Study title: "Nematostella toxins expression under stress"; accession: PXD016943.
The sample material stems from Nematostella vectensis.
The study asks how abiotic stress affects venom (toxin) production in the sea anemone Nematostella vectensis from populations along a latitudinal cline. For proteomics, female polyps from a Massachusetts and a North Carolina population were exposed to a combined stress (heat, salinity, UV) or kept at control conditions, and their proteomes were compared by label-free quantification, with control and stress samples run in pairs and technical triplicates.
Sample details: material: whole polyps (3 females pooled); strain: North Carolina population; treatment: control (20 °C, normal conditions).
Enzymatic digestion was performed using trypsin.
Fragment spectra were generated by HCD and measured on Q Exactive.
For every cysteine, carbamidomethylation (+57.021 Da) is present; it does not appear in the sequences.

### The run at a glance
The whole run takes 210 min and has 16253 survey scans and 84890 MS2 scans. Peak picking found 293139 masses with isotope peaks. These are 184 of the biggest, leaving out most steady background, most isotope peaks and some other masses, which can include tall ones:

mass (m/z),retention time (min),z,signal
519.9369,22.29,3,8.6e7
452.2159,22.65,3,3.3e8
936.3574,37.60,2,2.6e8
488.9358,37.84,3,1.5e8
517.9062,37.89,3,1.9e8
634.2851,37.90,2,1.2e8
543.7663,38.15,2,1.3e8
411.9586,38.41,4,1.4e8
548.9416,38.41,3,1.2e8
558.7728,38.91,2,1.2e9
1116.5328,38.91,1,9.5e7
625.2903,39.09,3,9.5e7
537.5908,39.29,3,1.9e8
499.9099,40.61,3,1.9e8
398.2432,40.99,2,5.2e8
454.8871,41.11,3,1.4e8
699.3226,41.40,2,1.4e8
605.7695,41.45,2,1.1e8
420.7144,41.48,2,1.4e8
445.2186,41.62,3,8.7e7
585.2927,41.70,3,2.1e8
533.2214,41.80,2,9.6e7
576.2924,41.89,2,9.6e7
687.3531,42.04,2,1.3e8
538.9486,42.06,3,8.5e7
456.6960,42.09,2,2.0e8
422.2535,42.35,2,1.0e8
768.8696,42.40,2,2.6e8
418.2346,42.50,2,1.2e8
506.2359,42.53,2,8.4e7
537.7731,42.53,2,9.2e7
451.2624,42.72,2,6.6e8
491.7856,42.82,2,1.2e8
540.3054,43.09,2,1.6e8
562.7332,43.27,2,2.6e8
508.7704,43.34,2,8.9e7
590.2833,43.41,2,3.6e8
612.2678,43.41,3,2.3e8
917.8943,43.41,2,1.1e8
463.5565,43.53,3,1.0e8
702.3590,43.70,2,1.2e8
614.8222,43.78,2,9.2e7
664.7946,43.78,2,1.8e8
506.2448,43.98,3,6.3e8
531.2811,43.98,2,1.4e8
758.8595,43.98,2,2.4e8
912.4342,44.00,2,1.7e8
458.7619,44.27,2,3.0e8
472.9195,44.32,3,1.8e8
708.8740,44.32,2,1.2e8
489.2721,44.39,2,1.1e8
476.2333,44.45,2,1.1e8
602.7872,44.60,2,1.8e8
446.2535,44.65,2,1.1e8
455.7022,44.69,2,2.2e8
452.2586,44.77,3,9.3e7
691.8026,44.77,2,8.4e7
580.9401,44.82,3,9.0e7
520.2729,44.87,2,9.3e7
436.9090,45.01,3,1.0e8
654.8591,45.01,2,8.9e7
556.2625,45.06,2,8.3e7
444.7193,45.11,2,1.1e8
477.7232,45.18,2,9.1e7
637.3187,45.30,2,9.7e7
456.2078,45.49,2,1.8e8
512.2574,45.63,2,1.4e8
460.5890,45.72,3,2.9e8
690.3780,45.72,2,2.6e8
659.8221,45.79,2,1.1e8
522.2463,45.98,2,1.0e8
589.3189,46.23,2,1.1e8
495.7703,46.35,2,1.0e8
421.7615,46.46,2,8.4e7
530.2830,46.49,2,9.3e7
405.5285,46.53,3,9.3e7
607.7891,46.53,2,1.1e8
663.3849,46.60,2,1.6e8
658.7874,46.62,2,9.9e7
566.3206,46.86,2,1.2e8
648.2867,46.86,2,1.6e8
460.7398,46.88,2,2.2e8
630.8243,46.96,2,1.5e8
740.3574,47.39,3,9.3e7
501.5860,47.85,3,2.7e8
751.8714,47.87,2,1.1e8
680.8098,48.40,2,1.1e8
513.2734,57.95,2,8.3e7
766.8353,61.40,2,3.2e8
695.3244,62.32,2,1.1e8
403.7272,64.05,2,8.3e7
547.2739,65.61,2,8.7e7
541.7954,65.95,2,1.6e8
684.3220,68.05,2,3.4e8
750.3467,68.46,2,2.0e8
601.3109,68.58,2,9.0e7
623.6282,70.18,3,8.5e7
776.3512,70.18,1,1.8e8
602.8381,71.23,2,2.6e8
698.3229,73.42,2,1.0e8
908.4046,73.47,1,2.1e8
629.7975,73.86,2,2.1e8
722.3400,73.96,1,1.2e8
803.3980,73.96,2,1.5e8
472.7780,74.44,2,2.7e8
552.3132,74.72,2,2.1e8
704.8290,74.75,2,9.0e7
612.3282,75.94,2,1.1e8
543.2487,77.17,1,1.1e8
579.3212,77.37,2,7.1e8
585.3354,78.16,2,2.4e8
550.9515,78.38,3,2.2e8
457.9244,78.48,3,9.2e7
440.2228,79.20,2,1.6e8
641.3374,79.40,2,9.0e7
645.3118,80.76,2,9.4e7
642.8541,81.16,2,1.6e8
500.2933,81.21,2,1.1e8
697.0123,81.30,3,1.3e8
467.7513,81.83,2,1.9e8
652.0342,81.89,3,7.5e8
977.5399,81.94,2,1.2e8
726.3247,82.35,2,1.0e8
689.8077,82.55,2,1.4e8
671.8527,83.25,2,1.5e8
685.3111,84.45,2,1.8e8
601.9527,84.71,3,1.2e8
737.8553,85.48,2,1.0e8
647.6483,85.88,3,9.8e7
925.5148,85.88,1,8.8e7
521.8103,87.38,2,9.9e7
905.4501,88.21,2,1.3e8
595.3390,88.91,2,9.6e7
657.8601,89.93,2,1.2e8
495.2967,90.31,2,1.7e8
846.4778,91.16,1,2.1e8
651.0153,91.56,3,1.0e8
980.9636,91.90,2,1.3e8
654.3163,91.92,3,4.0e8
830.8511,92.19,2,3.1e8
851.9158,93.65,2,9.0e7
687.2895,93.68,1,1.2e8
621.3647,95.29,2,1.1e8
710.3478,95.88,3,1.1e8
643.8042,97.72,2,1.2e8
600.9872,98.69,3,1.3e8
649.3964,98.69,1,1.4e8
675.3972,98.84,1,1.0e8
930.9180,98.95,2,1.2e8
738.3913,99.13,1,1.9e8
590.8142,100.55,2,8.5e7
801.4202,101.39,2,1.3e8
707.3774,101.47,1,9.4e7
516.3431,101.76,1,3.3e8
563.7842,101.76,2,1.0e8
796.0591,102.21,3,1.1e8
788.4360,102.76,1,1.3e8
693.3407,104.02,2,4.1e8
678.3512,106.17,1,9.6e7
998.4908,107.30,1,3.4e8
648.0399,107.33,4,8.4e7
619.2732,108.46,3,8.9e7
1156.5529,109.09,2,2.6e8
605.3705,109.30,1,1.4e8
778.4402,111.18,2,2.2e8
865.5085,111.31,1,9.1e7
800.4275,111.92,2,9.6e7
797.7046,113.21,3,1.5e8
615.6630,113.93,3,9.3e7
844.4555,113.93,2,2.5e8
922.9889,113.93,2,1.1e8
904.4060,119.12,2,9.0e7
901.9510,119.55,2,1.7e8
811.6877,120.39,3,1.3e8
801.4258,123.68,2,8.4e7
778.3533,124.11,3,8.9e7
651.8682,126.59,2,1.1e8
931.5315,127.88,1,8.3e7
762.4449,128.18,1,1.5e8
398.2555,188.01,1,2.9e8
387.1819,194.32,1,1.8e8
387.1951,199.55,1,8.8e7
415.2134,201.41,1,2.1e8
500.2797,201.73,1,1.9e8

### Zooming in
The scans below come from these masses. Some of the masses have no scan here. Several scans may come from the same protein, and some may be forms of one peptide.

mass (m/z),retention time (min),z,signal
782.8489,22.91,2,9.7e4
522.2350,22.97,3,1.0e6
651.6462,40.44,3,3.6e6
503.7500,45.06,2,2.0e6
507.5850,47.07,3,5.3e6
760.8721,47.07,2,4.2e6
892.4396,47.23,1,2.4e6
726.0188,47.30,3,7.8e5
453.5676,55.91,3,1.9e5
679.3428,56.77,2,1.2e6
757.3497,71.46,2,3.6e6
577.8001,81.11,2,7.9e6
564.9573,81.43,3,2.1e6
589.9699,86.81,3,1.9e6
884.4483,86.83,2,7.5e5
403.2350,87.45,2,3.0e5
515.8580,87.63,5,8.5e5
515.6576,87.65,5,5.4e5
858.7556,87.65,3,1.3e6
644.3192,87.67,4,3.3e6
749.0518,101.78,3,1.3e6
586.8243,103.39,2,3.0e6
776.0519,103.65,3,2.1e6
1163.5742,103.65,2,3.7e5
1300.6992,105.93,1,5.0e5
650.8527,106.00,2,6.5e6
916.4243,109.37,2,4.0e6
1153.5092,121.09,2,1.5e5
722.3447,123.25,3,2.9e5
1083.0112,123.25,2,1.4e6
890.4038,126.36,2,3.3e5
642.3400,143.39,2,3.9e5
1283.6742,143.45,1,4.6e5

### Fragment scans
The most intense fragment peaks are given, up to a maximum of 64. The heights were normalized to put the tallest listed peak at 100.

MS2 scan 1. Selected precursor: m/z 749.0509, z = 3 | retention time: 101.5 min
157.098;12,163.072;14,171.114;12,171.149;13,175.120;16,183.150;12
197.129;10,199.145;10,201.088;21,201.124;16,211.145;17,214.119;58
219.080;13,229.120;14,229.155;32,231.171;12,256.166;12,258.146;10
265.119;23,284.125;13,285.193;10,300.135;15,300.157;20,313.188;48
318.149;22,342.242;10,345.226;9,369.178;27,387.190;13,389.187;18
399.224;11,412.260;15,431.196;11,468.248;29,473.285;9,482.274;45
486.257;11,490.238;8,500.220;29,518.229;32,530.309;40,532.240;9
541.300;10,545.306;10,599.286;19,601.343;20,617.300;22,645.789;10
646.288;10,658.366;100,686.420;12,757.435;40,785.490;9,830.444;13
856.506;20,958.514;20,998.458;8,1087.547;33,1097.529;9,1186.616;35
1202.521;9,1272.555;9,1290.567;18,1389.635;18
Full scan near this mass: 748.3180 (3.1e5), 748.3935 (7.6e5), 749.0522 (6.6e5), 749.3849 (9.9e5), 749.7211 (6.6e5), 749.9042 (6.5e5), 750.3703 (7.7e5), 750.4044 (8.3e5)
Peptide matches:
1. EYPVVDHTYDAVVVGAGGAGLR 0.90
From: succinate dehydrogenase (NEMVEDRAFT_v1g113343, A7SCJ3)
What each peak is:
- y8, 658.366
- y6, 530.309
- y9, 757.435
- a2, 265.119
- y10, 856.506
- y7, 601.343
- b11, 1290.567
- b12, 1389.635
- y1, 175.120
- internal VVG, 256.166
- b11(2+)+i, 646.288
- b11(2+), 645.789
- y3, 345.226
- b11-H2O, 1272.555
- y5, 473.285

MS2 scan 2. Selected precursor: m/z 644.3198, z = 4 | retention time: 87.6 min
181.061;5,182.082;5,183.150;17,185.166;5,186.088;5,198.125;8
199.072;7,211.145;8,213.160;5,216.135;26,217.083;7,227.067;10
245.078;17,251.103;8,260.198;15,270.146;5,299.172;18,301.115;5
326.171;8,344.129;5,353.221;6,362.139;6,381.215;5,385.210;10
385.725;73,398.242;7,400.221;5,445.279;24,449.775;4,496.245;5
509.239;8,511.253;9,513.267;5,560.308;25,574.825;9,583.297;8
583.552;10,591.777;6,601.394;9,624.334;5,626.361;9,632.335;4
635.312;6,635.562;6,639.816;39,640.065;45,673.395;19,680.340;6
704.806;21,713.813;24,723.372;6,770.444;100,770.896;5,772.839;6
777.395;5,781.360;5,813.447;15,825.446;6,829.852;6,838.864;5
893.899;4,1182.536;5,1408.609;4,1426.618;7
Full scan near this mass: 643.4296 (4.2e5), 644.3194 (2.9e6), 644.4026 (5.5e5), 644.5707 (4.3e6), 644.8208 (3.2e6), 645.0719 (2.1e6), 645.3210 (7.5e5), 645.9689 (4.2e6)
Peptide matches:
1. EDYKDRIDEFDYSKPLDGQIK 0.99
From: succinate dehydrogenase (NEMVEDRAFT_v1g113343, A7SCJ3)
What each peak is:
- y7, 770.444
- y7(2+), 385.725
- precursor-NH3(4+), 640.065
- precursor-H2O(4+), 639.816
- internal SK, 216.135
- y5, 560.308
- y4, 445.279
- b11(2+), 713.813
- b11-H2O(2+), 704.806
- y6, 673.395
- internal GQI, 299.172
- b2, 245.078
- internal PL-CO, 183.150
- y2, 260.198
- b2-H2O, 227.067
- y19(4+)+i, 583.552
- y10(2+), 574.825
- internal PLDGQ, 511.253
- y19(4+), 583.297
- b8-H2O(2+), 509.239
- internal PLD, 326.171
- internal YS, 251.103
- internal SK-H2O, 198.125
- internal PL, 211.145
- a2, 217.083
- b11, 1426.618
- y17(3+), 680.340
- b13-H2O(2+), 829.852
- internal GQ, 186.088
- b13(2+), 838.864
- y19(3+), 777.395
- internal DGQ, 301.115
- internal PLDGQI, 624.334
- b11-H2O, 1408.609
- y8(2+), 449.775
- b14-H2O(2+), 893.899
- y11(2+), 632.335

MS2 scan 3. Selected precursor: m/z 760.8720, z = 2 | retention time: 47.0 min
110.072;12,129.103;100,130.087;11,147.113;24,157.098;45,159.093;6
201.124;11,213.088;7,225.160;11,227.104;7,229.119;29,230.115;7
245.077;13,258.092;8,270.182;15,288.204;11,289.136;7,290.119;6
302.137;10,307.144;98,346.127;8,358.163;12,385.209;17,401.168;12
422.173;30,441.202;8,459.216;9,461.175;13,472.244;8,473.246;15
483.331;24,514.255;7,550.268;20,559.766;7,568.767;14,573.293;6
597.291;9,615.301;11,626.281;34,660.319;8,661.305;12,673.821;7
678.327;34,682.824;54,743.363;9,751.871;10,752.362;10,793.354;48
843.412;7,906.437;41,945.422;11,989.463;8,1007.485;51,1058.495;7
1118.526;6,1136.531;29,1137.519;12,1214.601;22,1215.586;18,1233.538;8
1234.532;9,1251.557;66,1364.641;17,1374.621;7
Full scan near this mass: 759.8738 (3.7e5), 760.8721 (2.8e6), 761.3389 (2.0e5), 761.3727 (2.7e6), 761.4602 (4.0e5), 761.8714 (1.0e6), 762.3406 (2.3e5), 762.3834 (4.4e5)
Peptide matches:
1. GVIDETLDQKDCK 0.99
From: succinate dehydrogenase (NEMVEDRAFT_v1g113343, A7SCJ3)
What each peak is:
- a2, 129.103
- y2, 307.144
- y10, 1251.557
- y11(2+), 682.824
- y8, 1007.485
- y6, 793.354
- b2, 157.098
- y7, 906.437
- y5, 678.327
- y10(2+), 626.281
- y3, 422.173
- internal ID, 229.119
- y9, 1136.531
- y1, 147.113
- b11, 1214.601
- y4, 550.268
- b4, 385.209
- y11, 1364.641
- b3, 270.182
- y9(2+), 568.767
- internal DE, 245.077
- y5-NH3, 661.305
- internal IDE, 358.163
- internal ID-CO, 201.124
- b6, 615.301
- y1-NH3, 130.087
- precursor-NH3(2+), 752.362
- precursor-H2O(2+), 751.871
- b6-H2O, 597.291
- y10-NH3, 1234.532
- y5-H2O, 660.319
- y10-H2O, 1233.538
- internal DET, 346.127
- y11-H2O(2+), 673.821
- y9-H2O(2+), 559.766
- b12, 1374.621
- b8, 843.412
- y2-H2O, 289.136
- b5, 514.255
- y9-H2O, 1118.526
- y2-NH3, 290.119

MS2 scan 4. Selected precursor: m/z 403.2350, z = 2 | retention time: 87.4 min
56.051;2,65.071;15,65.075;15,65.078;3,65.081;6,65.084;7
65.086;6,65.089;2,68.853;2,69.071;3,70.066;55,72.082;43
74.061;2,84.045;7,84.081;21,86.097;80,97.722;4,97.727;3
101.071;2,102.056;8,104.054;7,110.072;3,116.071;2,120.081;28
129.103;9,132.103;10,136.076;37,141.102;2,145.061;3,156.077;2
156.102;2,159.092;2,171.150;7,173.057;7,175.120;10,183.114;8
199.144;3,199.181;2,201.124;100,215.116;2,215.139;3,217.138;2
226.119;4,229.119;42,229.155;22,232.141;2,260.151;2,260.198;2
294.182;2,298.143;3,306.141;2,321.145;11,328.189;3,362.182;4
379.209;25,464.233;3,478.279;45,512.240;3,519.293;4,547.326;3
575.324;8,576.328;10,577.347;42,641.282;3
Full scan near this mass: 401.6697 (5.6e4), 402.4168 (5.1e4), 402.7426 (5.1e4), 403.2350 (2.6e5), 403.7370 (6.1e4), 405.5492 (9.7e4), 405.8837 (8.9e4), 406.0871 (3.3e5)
Peptide matches:
1. DLVVFGR 0.95
From: succinate dehydrogenase (NEMVEDRAFT_v1g113343, A7SCJ3)
What each peak is:
- a2, 201.124
- immonium L/I, 86.097
- y4, 478.279
- immonium V, 72.082
- y5, 577.347
- b2, 229.119
- immonium F, 120.081
- y3, 379.209
- y1, 175.120
- internal VV-CO, 171.150
- y3-NH3, 362.182
- internal VV, 199.144
- b3, 328.189
- y2-NH3, 215.116
- y2, 232.141

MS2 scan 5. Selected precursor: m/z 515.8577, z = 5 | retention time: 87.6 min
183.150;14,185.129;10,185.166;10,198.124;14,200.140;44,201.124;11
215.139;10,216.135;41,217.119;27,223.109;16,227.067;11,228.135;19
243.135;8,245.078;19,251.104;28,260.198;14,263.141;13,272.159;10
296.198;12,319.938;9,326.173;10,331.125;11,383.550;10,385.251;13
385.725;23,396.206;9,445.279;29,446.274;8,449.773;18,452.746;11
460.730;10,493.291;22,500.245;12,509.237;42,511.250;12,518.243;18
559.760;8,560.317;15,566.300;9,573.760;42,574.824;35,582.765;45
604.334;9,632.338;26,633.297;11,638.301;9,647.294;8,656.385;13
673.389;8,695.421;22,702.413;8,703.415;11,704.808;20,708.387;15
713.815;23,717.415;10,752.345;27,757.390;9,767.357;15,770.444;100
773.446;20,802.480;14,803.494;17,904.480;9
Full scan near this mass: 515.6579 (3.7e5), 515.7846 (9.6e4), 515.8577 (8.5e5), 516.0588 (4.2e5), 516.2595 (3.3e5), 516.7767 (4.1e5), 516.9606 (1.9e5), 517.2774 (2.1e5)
Peptide matches:
1. EDYKDRIDEFDYSKPLDGQIK selected as M+1 0.99
From: succinate dehydrogenase (NEMVEDRAFT_v1g113343, A7SCJ3)
What each peak is:
- y7, 770.444
- b9(2+), 582.765
- b8-H2O(2+), 509.237
- b9-H2O(2+), 573.760
- internal SK, 216.135
- y10(2+), 574.824
- y4, 445.279
- internal YS, 251.104
- y11(2+), 632.338
- y7(2+), 385.725
- b11(2+), 713.815
- y9(2+), 493.291
- b11-H2O(2+), 704.808
- b2, 245.078
- b8(2+), 518.243
- y8(2+), 449.773
- internal YS-CO, 223.109
- internal SK-H2O, 198.124
- y2, 260.198
- internal PLDGQ, 511.250
- b2-H2O, 227.067
- internal PLD, 326.173
- b7(2+), 460.730
- y10(3+), 383.550
- y6, 673.389
- b10-H2O(2+), 647.294

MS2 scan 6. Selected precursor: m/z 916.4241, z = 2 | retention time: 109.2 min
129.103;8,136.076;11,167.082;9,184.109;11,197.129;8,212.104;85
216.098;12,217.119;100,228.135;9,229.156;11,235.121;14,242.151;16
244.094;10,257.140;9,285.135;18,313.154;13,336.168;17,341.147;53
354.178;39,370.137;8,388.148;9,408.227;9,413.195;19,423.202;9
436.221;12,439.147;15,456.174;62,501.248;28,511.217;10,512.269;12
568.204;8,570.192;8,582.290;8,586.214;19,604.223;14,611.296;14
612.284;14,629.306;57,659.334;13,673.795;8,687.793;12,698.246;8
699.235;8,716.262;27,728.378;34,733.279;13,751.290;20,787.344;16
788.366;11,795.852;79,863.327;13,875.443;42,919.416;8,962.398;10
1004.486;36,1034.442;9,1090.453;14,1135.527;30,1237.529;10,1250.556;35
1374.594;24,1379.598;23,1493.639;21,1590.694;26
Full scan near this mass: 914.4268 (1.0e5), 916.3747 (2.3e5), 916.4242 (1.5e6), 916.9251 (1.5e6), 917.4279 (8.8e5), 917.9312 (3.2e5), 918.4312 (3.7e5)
Peptide matches:
1. AGLPNEDMEFVQFHPT 0.99
From: succinate dehydrogenase (NEMVEDRAFT_v1g113343, A7SCJ3)
What each peak is:
- y2, 217.119
- internal PN, 212.104
- y13(2+), 795.852
- internal PNED, 456.174
- y5, 629.306
- internal PNE, 341.147
- y7, 875.443
- y3, 354.178
- y8, 1004.486
- y10, 1250.556
- y6, 728.378
- y9, 1135.527
- y4, 501.248
- internal PNEDME, 716.262
- y13, 1590.694
- y11, 1379.598
- y12, 1493.639
- internal QFH, 413.195
- internal FH, 285.135
- y3-H2O, 336.168
- b3, 242.151
- y13-NH3(2+), 787.344
- internal HP, 235.121
- y5-H2O, 611.296
- y5-NH3, 612.284
- b5-NH3, 436.221
- internal NE-CO, 216.098
- internal PN-CO, 184.109
- internal NE, 244.094
- internal VQ, 228.135
- internal FH-CO, 257.140
- b6, 582.290

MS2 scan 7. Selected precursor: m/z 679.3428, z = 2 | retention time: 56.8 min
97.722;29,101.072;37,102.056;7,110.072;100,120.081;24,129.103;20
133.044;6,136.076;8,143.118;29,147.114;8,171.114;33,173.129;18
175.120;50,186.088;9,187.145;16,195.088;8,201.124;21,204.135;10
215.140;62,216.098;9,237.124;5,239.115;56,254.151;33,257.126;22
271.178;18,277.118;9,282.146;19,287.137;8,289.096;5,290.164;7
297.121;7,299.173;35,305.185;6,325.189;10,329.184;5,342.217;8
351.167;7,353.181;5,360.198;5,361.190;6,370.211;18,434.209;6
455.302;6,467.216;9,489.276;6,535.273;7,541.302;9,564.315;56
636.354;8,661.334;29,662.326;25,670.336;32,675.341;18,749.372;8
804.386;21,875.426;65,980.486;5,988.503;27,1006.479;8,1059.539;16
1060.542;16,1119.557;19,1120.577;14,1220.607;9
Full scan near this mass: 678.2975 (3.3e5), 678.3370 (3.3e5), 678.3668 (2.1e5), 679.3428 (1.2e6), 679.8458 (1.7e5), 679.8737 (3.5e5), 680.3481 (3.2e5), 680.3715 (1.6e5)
Peptide matches:
1. HTLAWVDETTGK 0.99
From: succinate dehydrogenase (NEMVEDRAFT_v1g113343, A7SCJ3)
What each peak is:
- immonium H, 110.072
- b2, 239.115
- precursor-H2O(2+), 670.336
- y1-H2O, 129.103
- y10, 1119.557
- y2, 204.135
- y11, 1220.607
- y9, 1006.479
- y1, 147.114
- y7, 749.372
- y5, 535.273
- immonium E, 102.056
- y3, 305.185

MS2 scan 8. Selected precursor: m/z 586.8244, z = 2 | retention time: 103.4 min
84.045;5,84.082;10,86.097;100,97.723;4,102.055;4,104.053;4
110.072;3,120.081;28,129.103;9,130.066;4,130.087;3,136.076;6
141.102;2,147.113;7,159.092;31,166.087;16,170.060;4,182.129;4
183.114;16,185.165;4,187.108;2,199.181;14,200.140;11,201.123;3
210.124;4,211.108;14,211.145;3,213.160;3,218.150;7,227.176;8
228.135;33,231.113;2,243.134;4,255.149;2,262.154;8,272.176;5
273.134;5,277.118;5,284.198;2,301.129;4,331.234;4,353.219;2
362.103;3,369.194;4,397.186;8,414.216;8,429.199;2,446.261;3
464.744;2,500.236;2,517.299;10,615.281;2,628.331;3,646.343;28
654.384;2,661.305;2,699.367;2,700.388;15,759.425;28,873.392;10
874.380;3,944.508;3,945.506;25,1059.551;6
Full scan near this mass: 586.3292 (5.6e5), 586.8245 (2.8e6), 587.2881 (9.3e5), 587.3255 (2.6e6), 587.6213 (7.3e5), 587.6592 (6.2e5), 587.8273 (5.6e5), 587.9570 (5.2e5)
Peptide matches:
1. LNWLEADLAK 0.99
From: Purple acid phosphatase (NEMVEDRAFT_v1g208279, A7S863)
What each peak is:
- immonium L/I, 86.097
- b2, 228.135
- immonium W, 159.092
- y6, 646.343
- y7, 759.425
- y8, 945.506
- b2-NH3, 211.108
- a2, 200.140
- immonium K-NH3, 84.082
- y5, 517.299
- y1-H2O, 129.103
- b3-NH3, 397.186
- b3, 414.216
- y1, 147.113
- y2, 218.150
- y9, 1059.551
- immonium E-H2O, 84.045
- internal NW-CO, 273.134
- internal LE, 243.134
- y3, 331.234
- immonium E, 102.055
- internal NW, 301.129
- b2-H2O, 210.124
- y4, 446.261
- y1-NH3, 130.087
- y2-NH3, 201.123
- y6-H2O, 628.331
- internal LEAD, 429.199
- y8-NH3(2+), 464.744

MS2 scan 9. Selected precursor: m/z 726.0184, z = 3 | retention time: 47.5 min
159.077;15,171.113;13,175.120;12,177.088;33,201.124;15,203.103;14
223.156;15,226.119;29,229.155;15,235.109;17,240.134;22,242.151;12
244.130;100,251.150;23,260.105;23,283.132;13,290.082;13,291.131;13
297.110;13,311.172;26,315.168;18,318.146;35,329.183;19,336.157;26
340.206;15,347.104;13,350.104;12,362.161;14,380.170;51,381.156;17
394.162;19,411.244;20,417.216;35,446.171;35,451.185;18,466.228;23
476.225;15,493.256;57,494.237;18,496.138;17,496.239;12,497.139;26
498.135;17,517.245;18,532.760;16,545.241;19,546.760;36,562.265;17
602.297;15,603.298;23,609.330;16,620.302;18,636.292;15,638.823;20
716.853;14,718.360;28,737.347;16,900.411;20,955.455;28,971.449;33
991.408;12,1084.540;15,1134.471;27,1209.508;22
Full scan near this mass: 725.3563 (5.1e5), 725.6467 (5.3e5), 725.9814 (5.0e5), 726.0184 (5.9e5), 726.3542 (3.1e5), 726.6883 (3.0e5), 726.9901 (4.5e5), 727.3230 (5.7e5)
Peptide matches:
1. DDTRPEQIHLAYTGTSSER 0.90
From: Purple acid phosphatase (NEMVEDRAFT_v1g208279, A7S863)
What each peak is:
- b9(2+), 546.760
- y9, 971.449
- b8, 955.455
- b10(2+), 603.298
- y8, 900.411
- b11(2+), 638.823
- y7, 737.347
- y11-H2O(2+), 602.297
- y10, 1084.540
- y1, 175.120

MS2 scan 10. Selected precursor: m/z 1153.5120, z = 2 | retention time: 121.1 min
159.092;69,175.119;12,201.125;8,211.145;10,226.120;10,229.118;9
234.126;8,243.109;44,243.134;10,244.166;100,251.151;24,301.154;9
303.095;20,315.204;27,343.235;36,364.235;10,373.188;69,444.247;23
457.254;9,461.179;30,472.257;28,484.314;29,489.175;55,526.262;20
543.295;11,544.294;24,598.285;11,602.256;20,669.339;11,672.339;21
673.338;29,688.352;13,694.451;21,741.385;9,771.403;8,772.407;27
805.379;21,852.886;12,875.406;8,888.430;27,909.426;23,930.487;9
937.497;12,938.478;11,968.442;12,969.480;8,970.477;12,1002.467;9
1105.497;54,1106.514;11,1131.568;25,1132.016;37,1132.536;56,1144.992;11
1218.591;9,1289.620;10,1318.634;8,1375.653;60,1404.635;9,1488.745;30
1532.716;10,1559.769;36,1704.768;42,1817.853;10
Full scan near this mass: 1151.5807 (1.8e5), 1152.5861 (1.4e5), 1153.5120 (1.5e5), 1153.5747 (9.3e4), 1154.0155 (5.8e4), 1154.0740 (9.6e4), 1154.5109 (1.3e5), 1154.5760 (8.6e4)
Peptide matches:
1. (carb)-GSDWLGDQDAIHYMTEEAPK 0.90
From: succinate dehydrogenase (NEMVEDRAFT_v1g113343, A7SCJ3)
What each peak is:
- y2, 244.166
- immonium W, 159.092
- b4, 489.175
- y9, 1105.497
- y15, 1704.768
- a4, 461.179
- y3, 315.204
- y4, 444.247
- y16(2+), 909.426
- y7, 805.379
- b5, 602.256
- b3, 303.095
- y15(2+), 852.886
- y8, 968.442
- precursor-NH3(2+), 1144.992
- y13, 1532.716
- y11, 1289.620
- y16, 1817.853
- y17(2+), 1002.467
- y12, 1404.635
- y10, 1218.591

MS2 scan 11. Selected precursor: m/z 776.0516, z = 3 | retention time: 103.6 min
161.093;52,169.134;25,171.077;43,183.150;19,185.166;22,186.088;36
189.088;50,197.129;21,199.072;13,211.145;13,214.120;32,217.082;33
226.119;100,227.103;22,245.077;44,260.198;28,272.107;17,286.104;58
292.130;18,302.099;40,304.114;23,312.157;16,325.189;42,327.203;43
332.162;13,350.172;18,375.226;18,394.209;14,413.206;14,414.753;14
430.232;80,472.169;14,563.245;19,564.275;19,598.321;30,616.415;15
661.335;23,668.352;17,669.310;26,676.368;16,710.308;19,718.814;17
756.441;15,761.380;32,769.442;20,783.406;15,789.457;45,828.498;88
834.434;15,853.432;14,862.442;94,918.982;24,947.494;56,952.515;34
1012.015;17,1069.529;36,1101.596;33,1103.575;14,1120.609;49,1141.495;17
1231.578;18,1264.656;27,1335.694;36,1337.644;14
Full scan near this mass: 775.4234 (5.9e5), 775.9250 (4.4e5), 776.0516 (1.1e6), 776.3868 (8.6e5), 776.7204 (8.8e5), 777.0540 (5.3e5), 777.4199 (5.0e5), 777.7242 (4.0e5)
Peptide matches:
1. STDEGLGTMVAYGTDPDRLSLK 0.99
From: Purple acid phosphatase (NEMVEDRAFT_v1g208279, A7S863)
What each peak is:
- y16(2+), 862.442
- y7, 828.498
- b3-H2O, 286.104
- y18(2+), 947.494
- a2, 161.093
- b2, 189.088
- b2-H2O, 171.077
- internal DEG, 302.099
- y20(2+), 1069.529
- y12, 1335.694
- y10, 1101.596
- y2, 260.198
- y11, 1264.656
- y17(2+), 918.982
- b3, 304.114
- internal AYG, 292.130
- y12(2+), 668.352
- y19(2+), 1012.015
- y14(2+), 783.406
- y5, 616.415
- y16-H2O(2+), 853.432
- y7(2+), 414.753
- b5-H2O, 472.169
- internal TMV, 332.162

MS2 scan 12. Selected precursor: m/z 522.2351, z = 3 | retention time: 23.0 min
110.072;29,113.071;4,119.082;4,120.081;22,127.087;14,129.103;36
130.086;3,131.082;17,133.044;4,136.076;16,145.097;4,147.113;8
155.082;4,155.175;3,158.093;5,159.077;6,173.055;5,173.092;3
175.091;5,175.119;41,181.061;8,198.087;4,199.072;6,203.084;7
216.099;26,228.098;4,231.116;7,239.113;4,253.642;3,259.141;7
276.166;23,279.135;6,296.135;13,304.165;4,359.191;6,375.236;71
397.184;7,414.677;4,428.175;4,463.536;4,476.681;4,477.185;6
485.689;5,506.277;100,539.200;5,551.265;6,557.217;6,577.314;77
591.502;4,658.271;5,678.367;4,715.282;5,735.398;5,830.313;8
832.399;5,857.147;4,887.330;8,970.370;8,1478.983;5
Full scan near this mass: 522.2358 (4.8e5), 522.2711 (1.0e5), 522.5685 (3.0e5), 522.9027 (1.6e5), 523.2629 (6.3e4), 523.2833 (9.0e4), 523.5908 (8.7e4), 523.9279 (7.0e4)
Peptide matches:
1. SAHTCTGDGTAMVTR 0.99
From: succinate dehydrogenase (NEMVEDRAFT_v1g113343, A7SCJ3)
What each peak is:
- y4, 506.277
- y5, 577.314
- y3, 375.236
- y1, 175.119
- immonium H, 110.072
- y2, 276.166
- a2, 131.082
- b3, 296.135
- b8, 830.313
- b9, 887.330
- b10-H2O, 970.370
- internal MV, 231.116
- y2-NH3, 259.141
- internal AM, 203.084
- b4, 397.184
- b5, 557.217
- y7-H2O(2+), 359.191
- b2, 159.077
- internal GD, 173.055
- b7, 715.282
- y1-NH3, 158.093
- y8-H2O, 832.399
- internal AM-CO, 175.091
- b5-H2O, 539.200
- b10-H2O(2+), 485.689
- internal TA-CO, 145.097
- y6, 678.367
- internal HT, 239.113
- immonium C(cam), 133.044
- internal TA-H2O, 155.082
- y4(2+), 253.642
- internal TA, 173.092

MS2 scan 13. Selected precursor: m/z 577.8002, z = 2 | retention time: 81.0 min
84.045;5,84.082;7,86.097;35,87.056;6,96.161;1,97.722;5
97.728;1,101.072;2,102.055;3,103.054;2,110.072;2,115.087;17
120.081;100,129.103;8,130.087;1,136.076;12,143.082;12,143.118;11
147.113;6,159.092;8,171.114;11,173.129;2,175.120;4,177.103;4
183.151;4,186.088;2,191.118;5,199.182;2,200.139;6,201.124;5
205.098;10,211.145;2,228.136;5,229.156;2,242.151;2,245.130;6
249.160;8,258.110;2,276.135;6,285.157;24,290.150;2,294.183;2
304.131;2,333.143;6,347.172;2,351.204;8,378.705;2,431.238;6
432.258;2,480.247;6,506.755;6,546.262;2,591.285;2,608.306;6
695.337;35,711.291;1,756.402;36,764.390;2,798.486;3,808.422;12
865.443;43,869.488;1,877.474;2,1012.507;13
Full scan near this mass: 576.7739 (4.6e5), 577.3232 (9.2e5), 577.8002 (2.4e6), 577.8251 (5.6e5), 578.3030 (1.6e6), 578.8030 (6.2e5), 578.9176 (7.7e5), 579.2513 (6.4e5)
Peptide matches:
1. AAFGLSQEGFK 0.99
From: succinate dehydrogenase (NEMVEDRAFT_v1g113343, A7SCJ3)
What each peak is:
- immonium F, 120.081
- y8, 865.443
- immonium L/I, 86.097
- y6, 695.337
- a2, 115.087
- y9, 1012.507
- b2, 143.082
- y7, 808.422
- internal GL-CO, 143.118
- internal GL, 171.114
- internal FG, 205.098
- y3, 351.204
- y1-H2O, 129.103
- immonium K-NH3, 84.082
- y9(2+), 506.755
- y5, 608.306
- y4, 480.247
- internal AFG, 276.135
- y1, 147.113
- immonium E-H2O, 84.045
- internal LS, 201.124
- internal FG-CO, 177.103
- immonium E, 102.055
- b3, 290.150
- b4, 347.172
- internal QE, 258.110
- y5-NH3, 591.285
- y2, 294.183
- internal LS-CO, 173.129
- immonium Q, 101.072
- y1-NH3, 130.087

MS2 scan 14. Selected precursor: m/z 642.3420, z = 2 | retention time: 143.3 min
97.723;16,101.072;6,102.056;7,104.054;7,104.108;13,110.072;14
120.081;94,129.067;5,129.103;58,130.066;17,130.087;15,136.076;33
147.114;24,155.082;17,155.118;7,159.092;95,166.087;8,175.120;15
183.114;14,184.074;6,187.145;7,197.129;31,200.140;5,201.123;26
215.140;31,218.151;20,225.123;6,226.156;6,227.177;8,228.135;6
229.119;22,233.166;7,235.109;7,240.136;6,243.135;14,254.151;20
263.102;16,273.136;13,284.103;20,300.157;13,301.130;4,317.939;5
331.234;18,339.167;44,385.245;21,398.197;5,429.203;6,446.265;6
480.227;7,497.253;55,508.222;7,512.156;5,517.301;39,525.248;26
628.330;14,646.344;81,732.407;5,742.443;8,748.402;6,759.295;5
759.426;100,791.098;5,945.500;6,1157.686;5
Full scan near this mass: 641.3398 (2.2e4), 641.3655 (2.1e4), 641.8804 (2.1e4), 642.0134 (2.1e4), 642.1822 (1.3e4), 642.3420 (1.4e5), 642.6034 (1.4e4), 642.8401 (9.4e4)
Compared with scan 8, this peptide measures about 111.04 Da heavier. The peaks in common include scan 8's y1, y2, y3, y4, y5, y6, y7 and y8. Moved by the same mass: scan 8's b2 to 339.167 (b3 here), b3 to 525.248 (b4 here).
Peptide matches:
1. (pyro)-QLNWLEADLAK 0.99
From: Purple acid phosphatase (NEMVEDRAFT_v1g208279, A7S863)
What each peak is:
- y7, 759.426
- immonium W, 159.092
- y6, 646.344
- y1-H2O, 129.103
- a4, 497.253
- b3, 339.167
- y5, 517.301
- a2, 197.129
- internal LE-CO, 215.140
- b4, 525.248
- y2-NH3, 201.123
- y1, 147.114
- internal DL, 229.119
- y2, 218.151
- y3, 331.234
- y1-NH3, 130.087
- internal LE, 243.135
- y6-H2O, 628.330
- internal ADL, 300.157
- internal NW-CO, 273.136
- b4-NH3, 508.222
- immonium E, 102.056
- y8, 945.500
- y4, 446.265
- internal LEAD, 429.203
- immonium Q, 101.072
- internal LN, 228.135
- b2, 225.123
- y2-H2O, 200.140
- internal NW, 301.130

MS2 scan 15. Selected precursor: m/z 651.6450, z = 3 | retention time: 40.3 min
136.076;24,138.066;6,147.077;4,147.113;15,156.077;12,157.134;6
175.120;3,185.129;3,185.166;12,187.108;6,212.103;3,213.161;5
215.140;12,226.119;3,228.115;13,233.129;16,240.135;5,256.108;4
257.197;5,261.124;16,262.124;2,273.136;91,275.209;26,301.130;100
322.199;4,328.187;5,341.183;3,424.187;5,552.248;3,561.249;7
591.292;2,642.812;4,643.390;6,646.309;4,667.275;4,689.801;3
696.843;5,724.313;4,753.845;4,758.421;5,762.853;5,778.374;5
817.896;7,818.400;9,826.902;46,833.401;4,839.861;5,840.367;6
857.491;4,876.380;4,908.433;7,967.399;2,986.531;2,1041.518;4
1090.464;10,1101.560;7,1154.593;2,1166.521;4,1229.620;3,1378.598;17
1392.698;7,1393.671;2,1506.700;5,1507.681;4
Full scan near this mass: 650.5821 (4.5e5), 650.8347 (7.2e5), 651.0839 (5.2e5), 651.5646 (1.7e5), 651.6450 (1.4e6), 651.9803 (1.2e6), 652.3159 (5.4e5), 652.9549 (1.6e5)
Peptide matches:
1. HYPYYQDEVDRPDKK 0.99
From: Purple acid phosphatase (NEMVEDRAFT_v1g208279, A7S863)
What each peak is:
- b2, 301.130
- a2, 273.136
- y13(2+), 826.902
- y2, 275.209
- immonium Y, 136.076
- internal YP-CO, 233.129
- internal YP, 261.124
- y1, 147.113
- y13-H2O(2+)+i, 818.400
- y9, 1101.560
- y13-H2O(2+), 817.896
- y11, 1392.698
- b4, 561.249
- y14(2+), 908.433
- b13(2+)+i, 840.367
- y3-NH3(2+), 187.108
- y5, 643.390
- y12(2+), 778.374
- internal YPY, 424.187
- y11(2+), 696.843
- y2-H2O, 257.197
- b13(2+), 839.861
- y6, 758.421
- y5(2+), 322.199
- b5, 724.313
- internal PYYQD, 667.275
- y7, 857.491
- y10, 1229.620
- internal PDK, 341.183
- internal PYYQ, 552.248
- b7, 967.399
- y8, 986.531

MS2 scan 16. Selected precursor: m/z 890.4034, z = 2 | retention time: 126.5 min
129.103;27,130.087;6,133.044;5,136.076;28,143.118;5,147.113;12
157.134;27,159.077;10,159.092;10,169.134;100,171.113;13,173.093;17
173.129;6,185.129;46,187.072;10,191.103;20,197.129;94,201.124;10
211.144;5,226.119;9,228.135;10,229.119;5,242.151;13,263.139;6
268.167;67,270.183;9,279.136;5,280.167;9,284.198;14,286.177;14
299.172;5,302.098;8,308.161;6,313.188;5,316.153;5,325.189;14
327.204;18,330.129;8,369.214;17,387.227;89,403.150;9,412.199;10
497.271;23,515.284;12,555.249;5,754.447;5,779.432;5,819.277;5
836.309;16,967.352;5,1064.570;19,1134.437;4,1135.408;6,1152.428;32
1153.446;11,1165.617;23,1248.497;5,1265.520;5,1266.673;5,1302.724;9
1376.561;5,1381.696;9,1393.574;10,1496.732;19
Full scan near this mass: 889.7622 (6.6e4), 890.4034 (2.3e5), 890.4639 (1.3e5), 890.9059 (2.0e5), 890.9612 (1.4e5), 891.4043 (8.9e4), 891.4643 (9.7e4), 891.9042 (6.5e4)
Peptide matches:
1. DADTGDNFMNAIQPVAT 0.99
From: Purple acid phosphatase (NEMVEDRAFT_v1g208279, A7S863)
What each peak is:
- y4, 387.227
- internal PVA, 268.167
- b11, 1152.428
- y5-H2O, 497.271
- y2, 191.103
- y2-H2O, 173.093
- y4-H2O, 369.214
- b8, 836.309
- internal QPV, 325.189
- y5, 515.284
- b2, 187.072
- b13, 1393.574
- a2, 159.077
- b4, 403.150
- b3, 302.098
- b11-NH3, 1135.408
- b8-NH3, 819.277
- internal AIQ, 313.188
- b12-NH3, 1248.497
- internal NAI, 299.172
- b13-NH3, 1376.561
- b12, 1265.520
- b9, 967.352

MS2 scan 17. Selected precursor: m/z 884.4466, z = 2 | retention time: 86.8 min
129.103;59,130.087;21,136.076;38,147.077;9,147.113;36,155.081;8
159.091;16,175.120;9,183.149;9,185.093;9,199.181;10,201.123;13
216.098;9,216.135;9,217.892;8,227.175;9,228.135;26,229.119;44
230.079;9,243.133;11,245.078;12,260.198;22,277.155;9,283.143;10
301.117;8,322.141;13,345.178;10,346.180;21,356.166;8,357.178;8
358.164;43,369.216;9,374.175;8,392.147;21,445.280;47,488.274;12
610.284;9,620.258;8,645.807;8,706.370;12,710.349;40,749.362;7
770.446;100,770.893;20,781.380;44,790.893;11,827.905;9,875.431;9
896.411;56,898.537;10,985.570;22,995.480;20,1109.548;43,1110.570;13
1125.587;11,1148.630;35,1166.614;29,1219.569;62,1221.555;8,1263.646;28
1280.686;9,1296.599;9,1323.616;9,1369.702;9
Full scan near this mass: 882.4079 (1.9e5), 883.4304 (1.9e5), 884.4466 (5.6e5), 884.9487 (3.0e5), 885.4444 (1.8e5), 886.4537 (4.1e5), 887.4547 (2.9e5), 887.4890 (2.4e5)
Compared with scan 2, this peptide measures about 806.37 Da lighter. The peaks in common include scan 2's y2, y4 and y7. Shifted by that mass: scan 2's b11 to 620.258 (b5 here).
Peptide matches:
1. IDEFDYSKPLDGQIK 0.99
From: succinate dehydrogenase (NEMVEDRAFT_v1g113343, A7SCJ3)
What each peak is:
- y7, 770.446
- y1-H2O, 129.103
- y4, 445.280
- b2, 229.119
- b3, 358.164
- immonium Y, 136.076
- y1, 147.113
- y10, 1148.630
- y9, 985.570
- y2, 260.198
- internal DEF, 392.147
- y1-NH3, 130.087
- a2, 201.123
- y8, 898.537
- b11, 1323.616
- y14(2+), 827.905
- precursor-H2O(2+), 875.431
- b5, 620.258
- internal DGQ, 301.117

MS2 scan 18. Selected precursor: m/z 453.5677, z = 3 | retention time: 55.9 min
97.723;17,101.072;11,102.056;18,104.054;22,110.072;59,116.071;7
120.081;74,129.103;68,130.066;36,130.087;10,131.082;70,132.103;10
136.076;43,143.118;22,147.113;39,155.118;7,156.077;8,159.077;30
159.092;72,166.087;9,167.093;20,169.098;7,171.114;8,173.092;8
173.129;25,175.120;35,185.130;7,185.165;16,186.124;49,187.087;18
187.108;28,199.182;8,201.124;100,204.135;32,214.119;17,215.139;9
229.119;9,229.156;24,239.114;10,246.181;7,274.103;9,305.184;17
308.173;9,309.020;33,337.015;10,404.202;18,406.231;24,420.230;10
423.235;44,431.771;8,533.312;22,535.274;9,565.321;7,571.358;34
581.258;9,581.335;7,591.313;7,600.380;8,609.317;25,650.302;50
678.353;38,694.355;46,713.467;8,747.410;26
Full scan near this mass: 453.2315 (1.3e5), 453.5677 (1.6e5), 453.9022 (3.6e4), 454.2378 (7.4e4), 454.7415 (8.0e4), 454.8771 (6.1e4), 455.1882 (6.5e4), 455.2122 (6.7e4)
Peptide matches:
1. HTLAWVDETTGK selected as M+1 0.99
From: succinate dehydrogenase (NEMVEDRAFT_v1g113343, A7SCJ3)
What each peak is:
- immonium W, 159.092
- y1-H2O, 129.103
- immonium H, 110.072
- y6, 650.302
- y2-H2O, 186.124
- b4, 423.235
- y1, 147.113
- y2, 204.135
- y2-NH3, 187.108
- b5, 609.317
- y4, 406.231
- immonium E, 102.056
- y3, 305.184
- b2, 239.114
- y1-NH3, 130.087
- y5, 535.274

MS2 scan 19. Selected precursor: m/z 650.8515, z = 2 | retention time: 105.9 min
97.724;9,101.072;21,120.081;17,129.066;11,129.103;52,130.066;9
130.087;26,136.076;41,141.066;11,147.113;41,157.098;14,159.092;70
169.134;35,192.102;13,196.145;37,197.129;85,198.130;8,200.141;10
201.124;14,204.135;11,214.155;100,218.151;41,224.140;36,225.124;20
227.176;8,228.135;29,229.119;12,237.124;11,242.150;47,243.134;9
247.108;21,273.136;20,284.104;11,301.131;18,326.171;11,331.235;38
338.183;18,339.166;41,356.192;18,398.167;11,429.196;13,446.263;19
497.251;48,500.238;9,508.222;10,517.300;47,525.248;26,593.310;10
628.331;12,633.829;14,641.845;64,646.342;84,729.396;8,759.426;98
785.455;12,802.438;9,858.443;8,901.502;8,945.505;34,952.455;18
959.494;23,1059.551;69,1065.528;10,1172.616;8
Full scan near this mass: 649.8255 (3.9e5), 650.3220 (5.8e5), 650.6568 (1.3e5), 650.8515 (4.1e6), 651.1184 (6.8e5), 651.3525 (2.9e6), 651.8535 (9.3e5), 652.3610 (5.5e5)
Compared with scan 14, this peptide measures about 17.02 Da heavier. Shared peaks include that scan's y1, y2, y3, y4, y5, y6, y7 and y8. Moved by the same mass: scan 14's b3 to 356.192.
Peptide matches:
1. QLNWLEADLAK 0.99
From: Purple acid phosphatase (NEMVEDRAFT_v1g208279, A7S863)
What each peak is:
- a2, 214.155
- y7, 759.426
- y6, 646.342
- immonium W, 159.092
- y9, 1059.551
- precursor-H2O(2+), 641.845
- y1-H2O, 129.103
- b2, 242.150
- y5, 517.300
- b3-NH3, 339.166
- y2, 218.151
- y1, 147.113
- y3, 331.235
- b2-H2O, 224.140
- y8, 945.505
- internal LN, 228.135
- b4-NH3, 525.248
- y1-NH3, 130.087
- a1, 101.072
- b2-NH3, 225.124
- internal NW-CO, 273.136
- y4, 446.263
- b3, 356.192
- b8-H2O, 952.455
- b3-H2O, 338.183
- internal NW, 301.131
- y2-NH3, 201.124
- internal LEAD, 429.196
- y6-H2O, 628.331
- internal DL, 229.119
- y2-H2O, 200.141
- internal LE, 243.134

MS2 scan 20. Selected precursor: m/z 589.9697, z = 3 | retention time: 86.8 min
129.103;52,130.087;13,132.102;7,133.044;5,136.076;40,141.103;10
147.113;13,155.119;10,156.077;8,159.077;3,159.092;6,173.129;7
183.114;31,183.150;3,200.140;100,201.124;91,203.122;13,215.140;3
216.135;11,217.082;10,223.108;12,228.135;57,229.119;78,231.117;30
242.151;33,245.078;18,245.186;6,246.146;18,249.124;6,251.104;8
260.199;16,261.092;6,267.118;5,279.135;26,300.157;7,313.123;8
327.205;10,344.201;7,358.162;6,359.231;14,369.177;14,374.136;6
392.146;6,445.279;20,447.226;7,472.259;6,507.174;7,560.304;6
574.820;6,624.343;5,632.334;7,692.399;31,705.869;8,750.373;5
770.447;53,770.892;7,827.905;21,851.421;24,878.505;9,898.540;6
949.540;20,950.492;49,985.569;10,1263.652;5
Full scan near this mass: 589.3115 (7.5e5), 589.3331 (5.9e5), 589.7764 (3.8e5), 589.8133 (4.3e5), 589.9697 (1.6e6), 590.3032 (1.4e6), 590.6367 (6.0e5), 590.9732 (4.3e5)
The same neutral mass as scan 17, at another charge and at about the same time. The peaks in common include scan 17's b3, y1, y2, y4, y7, y8, y9 and y14(2+).
Peptide matches:
1. IDEFDYSKPLDGQIK 0.99
From: succinate dehydrogenase (NEMVEDRAFT_v1g113343, A7SCJ3)
What each peak is:
- a2, 201.124
- b2, 229.119
- y7, 770.447
- y1-H2O, 129.103
- immonium Y, 136.076
- y14(2+), 827.905
- y4, 445.279
- y2, 260.199
- y1, 147.113
- y1-NH3, 130.087
- y9, 985.569
- y12(2+), 705.869
- internal DEFD, 507.174
- y11(2+), 632.334
- internal DEF, 392.146
- y8, 898.540
- y5, 560.304
- internal DEF-H2O, 374.136
- y10(2+), 574.820
- b3, 358.162
- y11, 1263.652

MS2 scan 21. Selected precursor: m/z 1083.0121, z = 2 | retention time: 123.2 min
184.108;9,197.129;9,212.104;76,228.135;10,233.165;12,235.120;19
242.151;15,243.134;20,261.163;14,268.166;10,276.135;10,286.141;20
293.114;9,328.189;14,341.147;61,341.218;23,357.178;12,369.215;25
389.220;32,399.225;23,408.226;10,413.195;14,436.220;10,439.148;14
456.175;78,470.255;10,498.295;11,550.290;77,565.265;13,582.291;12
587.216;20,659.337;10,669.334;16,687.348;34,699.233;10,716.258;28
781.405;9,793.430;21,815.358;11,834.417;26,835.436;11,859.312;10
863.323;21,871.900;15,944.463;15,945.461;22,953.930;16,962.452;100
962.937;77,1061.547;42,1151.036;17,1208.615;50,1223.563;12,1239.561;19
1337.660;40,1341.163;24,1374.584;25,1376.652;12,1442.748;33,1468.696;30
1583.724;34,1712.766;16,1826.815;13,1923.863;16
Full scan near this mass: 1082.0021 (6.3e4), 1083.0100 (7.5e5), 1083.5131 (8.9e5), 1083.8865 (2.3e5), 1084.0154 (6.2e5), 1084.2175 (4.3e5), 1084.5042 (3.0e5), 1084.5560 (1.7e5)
Compared with scan 6, this peptide measures about 333.18 Da heavier. Shared peaks include scan 6's b3 and b6. Moved by the same mass: scan 6's y2 to 550.290 (y5 here), y3 to 687.348 (y6 here), y4 to 834.417 (y7 here), y6 to 1061.547 (y9 here), y7 to 1208.615 (y10 here).
Peptide matches:
1. AGLPNEDMEFVQFHPTGIY 0.99
From: succinate dehydrogenase (NEMVEDRAFT_v1g113343, A7SCJ3)
What each peak is:
- internal PNED, 456.175
- y5, 550.290
- internal PNE, 341.147
- y10, 1208.615
- y9, 1061.547
- y11, 1337.660
- y13, 1583.724
- y6, 687.348
- y12, 1468.696
- internal PNEDME, 716.258
- y7, 834.417
- internal PTGI, 369.215
- internal PNEDM, 587.216
- y16-NH3(2+), 953.930
- y16, 1923.863
- y11(2+), 669.334
- b3, 242.151
- y8-H2O, 944.463
- internal QFH, 413.195
- b6-NH3, 565.265
- y15, 1826.815
- b6, 582.291
- internal GLP, 268.166
- b5-NH3, 436.220

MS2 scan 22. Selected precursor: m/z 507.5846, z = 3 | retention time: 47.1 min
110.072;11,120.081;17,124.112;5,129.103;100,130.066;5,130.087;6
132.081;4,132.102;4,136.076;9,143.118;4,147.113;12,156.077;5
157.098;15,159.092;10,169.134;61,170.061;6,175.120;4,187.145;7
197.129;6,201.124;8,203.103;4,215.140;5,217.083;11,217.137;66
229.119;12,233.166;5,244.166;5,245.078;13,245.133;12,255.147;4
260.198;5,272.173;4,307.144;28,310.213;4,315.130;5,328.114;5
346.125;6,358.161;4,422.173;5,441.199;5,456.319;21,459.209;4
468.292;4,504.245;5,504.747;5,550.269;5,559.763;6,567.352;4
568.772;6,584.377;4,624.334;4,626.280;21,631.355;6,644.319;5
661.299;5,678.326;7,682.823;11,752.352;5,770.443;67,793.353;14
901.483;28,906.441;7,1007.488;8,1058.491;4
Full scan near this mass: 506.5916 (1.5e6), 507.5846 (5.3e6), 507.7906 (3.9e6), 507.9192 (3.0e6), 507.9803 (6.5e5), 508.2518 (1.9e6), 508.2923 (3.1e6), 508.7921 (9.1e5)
Same neutral mass as scan 3, at another charge and at about the same time. Shared peaks include scan 3's y4, y5, y6, y7, y8, y9(2+), y10(2+) and y11(2+).
Peptide matches:
1. GVIDETLDQKDCK 0.99
From: succinate dehydrogenase (NEMVEDRAFT_v1g113343, A7SCJ3)
What each peak is:
- a2, 129.103
- y2, 307.144
- y10(2+), 626.280
- b2, 157.098
- y6, 793.353
- y1, 147.113
- y11(2+), 682.823
- y8, 1007.488
- y5, 678.326
- y7, 906.441
- y9(2+), 568.772
- y9-H2O(2+), 559.763
- internal DET, 346.125
- y1-NH3, 130.087
- y4, 550.269
- y8(2+)+i, 504.747
- internal DET-H2O, 328.114
- y3, 422.173
- y8(2+), 504.245
- y5-NH3, 661.299
- internal IDE, 358.161
- internal IDET, 459.209

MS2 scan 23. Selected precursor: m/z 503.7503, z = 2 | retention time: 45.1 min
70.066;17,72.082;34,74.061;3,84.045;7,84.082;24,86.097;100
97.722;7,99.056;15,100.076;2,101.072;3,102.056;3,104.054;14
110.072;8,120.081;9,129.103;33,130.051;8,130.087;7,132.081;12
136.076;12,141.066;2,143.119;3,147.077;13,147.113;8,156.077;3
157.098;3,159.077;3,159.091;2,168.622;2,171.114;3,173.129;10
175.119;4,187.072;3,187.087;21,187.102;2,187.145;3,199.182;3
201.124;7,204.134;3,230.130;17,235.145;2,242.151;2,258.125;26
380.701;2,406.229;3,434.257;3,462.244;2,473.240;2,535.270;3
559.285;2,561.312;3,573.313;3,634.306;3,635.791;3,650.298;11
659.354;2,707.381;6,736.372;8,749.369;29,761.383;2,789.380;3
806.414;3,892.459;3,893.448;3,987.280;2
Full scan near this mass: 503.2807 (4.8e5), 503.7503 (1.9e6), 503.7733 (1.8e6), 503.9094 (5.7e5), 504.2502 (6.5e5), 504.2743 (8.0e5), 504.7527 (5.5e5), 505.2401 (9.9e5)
Relative to scan 7, the neutral mass is about 351.19 Da lighter. The peaks in common include that scan's y1, y2, y5 and y7.
Peptide matches:
1. AWVDETTGK 0.99
From: succinate dehydrogenase (NEMVEDRAFT_v1g113343, A7SCJ3)
What each peak is:
- immonium V, 72.082
- y1-H2O, 129.103
- y7, 749.369
- b2, 258.125
- immonium K-NH3, 84.082
- a2, 230.130
- y6, 650.298
- y1, 147.113
- immonium E-H2O, 84.045
- y1-NH3, 130.087
- y5, 535.270
- y2, 204.134
- y4, 406.229
- immonium T, 74.061
- immonium E, 102.056
- immonium W, 159.091

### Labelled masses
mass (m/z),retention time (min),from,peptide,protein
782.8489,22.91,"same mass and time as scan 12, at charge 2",SAHTCTGDGTAMVTR,succinate dehydrogenase (A7SCJ3)
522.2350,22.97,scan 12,SAHTCTGDGTAMVTR,succinate dehydrogenase (A7SCJ3)
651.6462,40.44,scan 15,HYPYYQDEVDRPDKK,Purple acid phosphatase (A7S863)
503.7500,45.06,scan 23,AWVDETTGK,succinate dehydrogenase (A7SCJ3)
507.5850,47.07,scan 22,GVIDETLDQKDCK,succinate dehydrogenase (A7SCJ3)
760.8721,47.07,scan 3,GVIDETLDQKDCK,succinate dehydrogenase (A7SCJ3)
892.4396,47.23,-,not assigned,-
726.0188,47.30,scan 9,DDTRPEQIHLAYTGTSSER,Purple acid phosphatase (A7S863)
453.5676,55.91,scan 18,HTLAWVDETTGK selected as M+1,succinate dehydrogenase (A7SCJ3)
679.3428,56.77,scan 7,HTLAWVDETTGK,succinate dehydrogenase (A7SCJ3)
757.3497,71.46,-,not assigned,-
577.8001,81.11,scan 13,AAFGLSQEGFK,succinate dehydrogenase (A7SCJ3)
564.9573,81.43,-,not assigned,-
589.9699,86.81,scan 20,IDEFDYSKPLDGQIK,succinate dehydrogenase (A7SCJ3)
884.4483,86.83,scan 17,IDEFDYSKPLDGQIK,succinate dehydrogenase (A7SCJ3)
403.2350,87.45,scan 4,DLVVFGR,succinate dehydrogenase (A7SCJ3)
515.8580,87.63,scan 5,EDYKDRIDEFDYSKPLDGQIK selected as M+1,succinate dehydrogenase (A7SCJ3)
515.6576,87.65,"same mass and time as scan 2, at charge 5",EDYKDRIDEFDYSKPLDGQIK,succinate dehydrogenase (A7SCJ3)
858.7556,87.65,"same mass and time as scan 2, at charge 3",EDYKDRIDEFDYSKPLDGQIK,succinate dehydrogenase (A7SCJ3)
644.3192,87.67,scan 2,EDYKDRIDEFDYSKPLDGQIK,succinate dehydrogenase (A7SCJ3)
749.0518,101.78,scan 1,EYPVVDHTYDAVVVGAGGAGLR,succinate dehydrogenase (A7SCJ3)
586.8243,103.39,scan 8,LNWLEADLAK,Purple acid phosphatase (A7S863)
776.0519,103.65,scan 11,STDEGLGTMVAYGTDPDRLSLK,Purple acid phosphatase (A7S863)
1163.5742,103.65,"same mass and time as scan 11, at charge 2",STDEGLGTMVAYGTDPDRLSLK,Purple acid phosphatase (A7S863)
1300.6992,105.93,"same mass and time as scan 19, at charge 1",QLNWLEADLAK,Purple acid phosphatase (A7S863)
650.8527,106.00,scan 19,QLNWLEADLAK,Purple acid phosphatase (A7S863)
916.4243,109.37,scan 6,AGLPNEDMEFVQFHPT,succinate dehydrogenase (A7SCJ3)
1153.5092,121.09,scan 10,(carb)-GSDWLGDQDAIHYMTEEAPK,succinate dehydrogenase (A7SCJ3)
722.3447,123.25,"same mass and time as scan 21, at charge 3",AGLPNEDMEFVQFHPTGIY,succinate dehydrogenase (A7SCJ3)
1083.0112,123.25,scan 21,AGLPNEDMEFVQFHPTGIY,succinate dehydrogenase (A7SCJ3)
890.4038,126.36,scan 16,DADTGDNFMNAIQPVAT,Purple acid phosphatase (A7S863)
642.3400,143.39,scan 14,(pyro)-QLNWLEADLAK,Purple acid phosphatase (A7S863)
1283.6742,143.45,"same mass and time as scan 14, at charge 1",(pyro)-QLNWLEADLAK,Purple acid phosphatase (A7S863)

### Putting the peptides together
- Scans 1, 2, 3, 4, 5, 6, 7, 10, 12, 13, 17, 18, 20, 21, 22 and 23: 12 peptides of succinate dehydrogenase (NEMVEDRAFT_v1g113343, A7SCJ3). These scans cover residues 28-60, 103-122, 242-275, 440-446, 576-596, 606-617 and 624-636 of its 645 residues.
- Scans 8, 9, 11, 14, 15, 16 and 19: 6 peptides of Purple acid phosphatase (NEMVEDRAFT_v1g208279, A7S863). These scans cover residues 19-37, 45-66, 184-200, 272-282 and 348-362 of its 447 residues.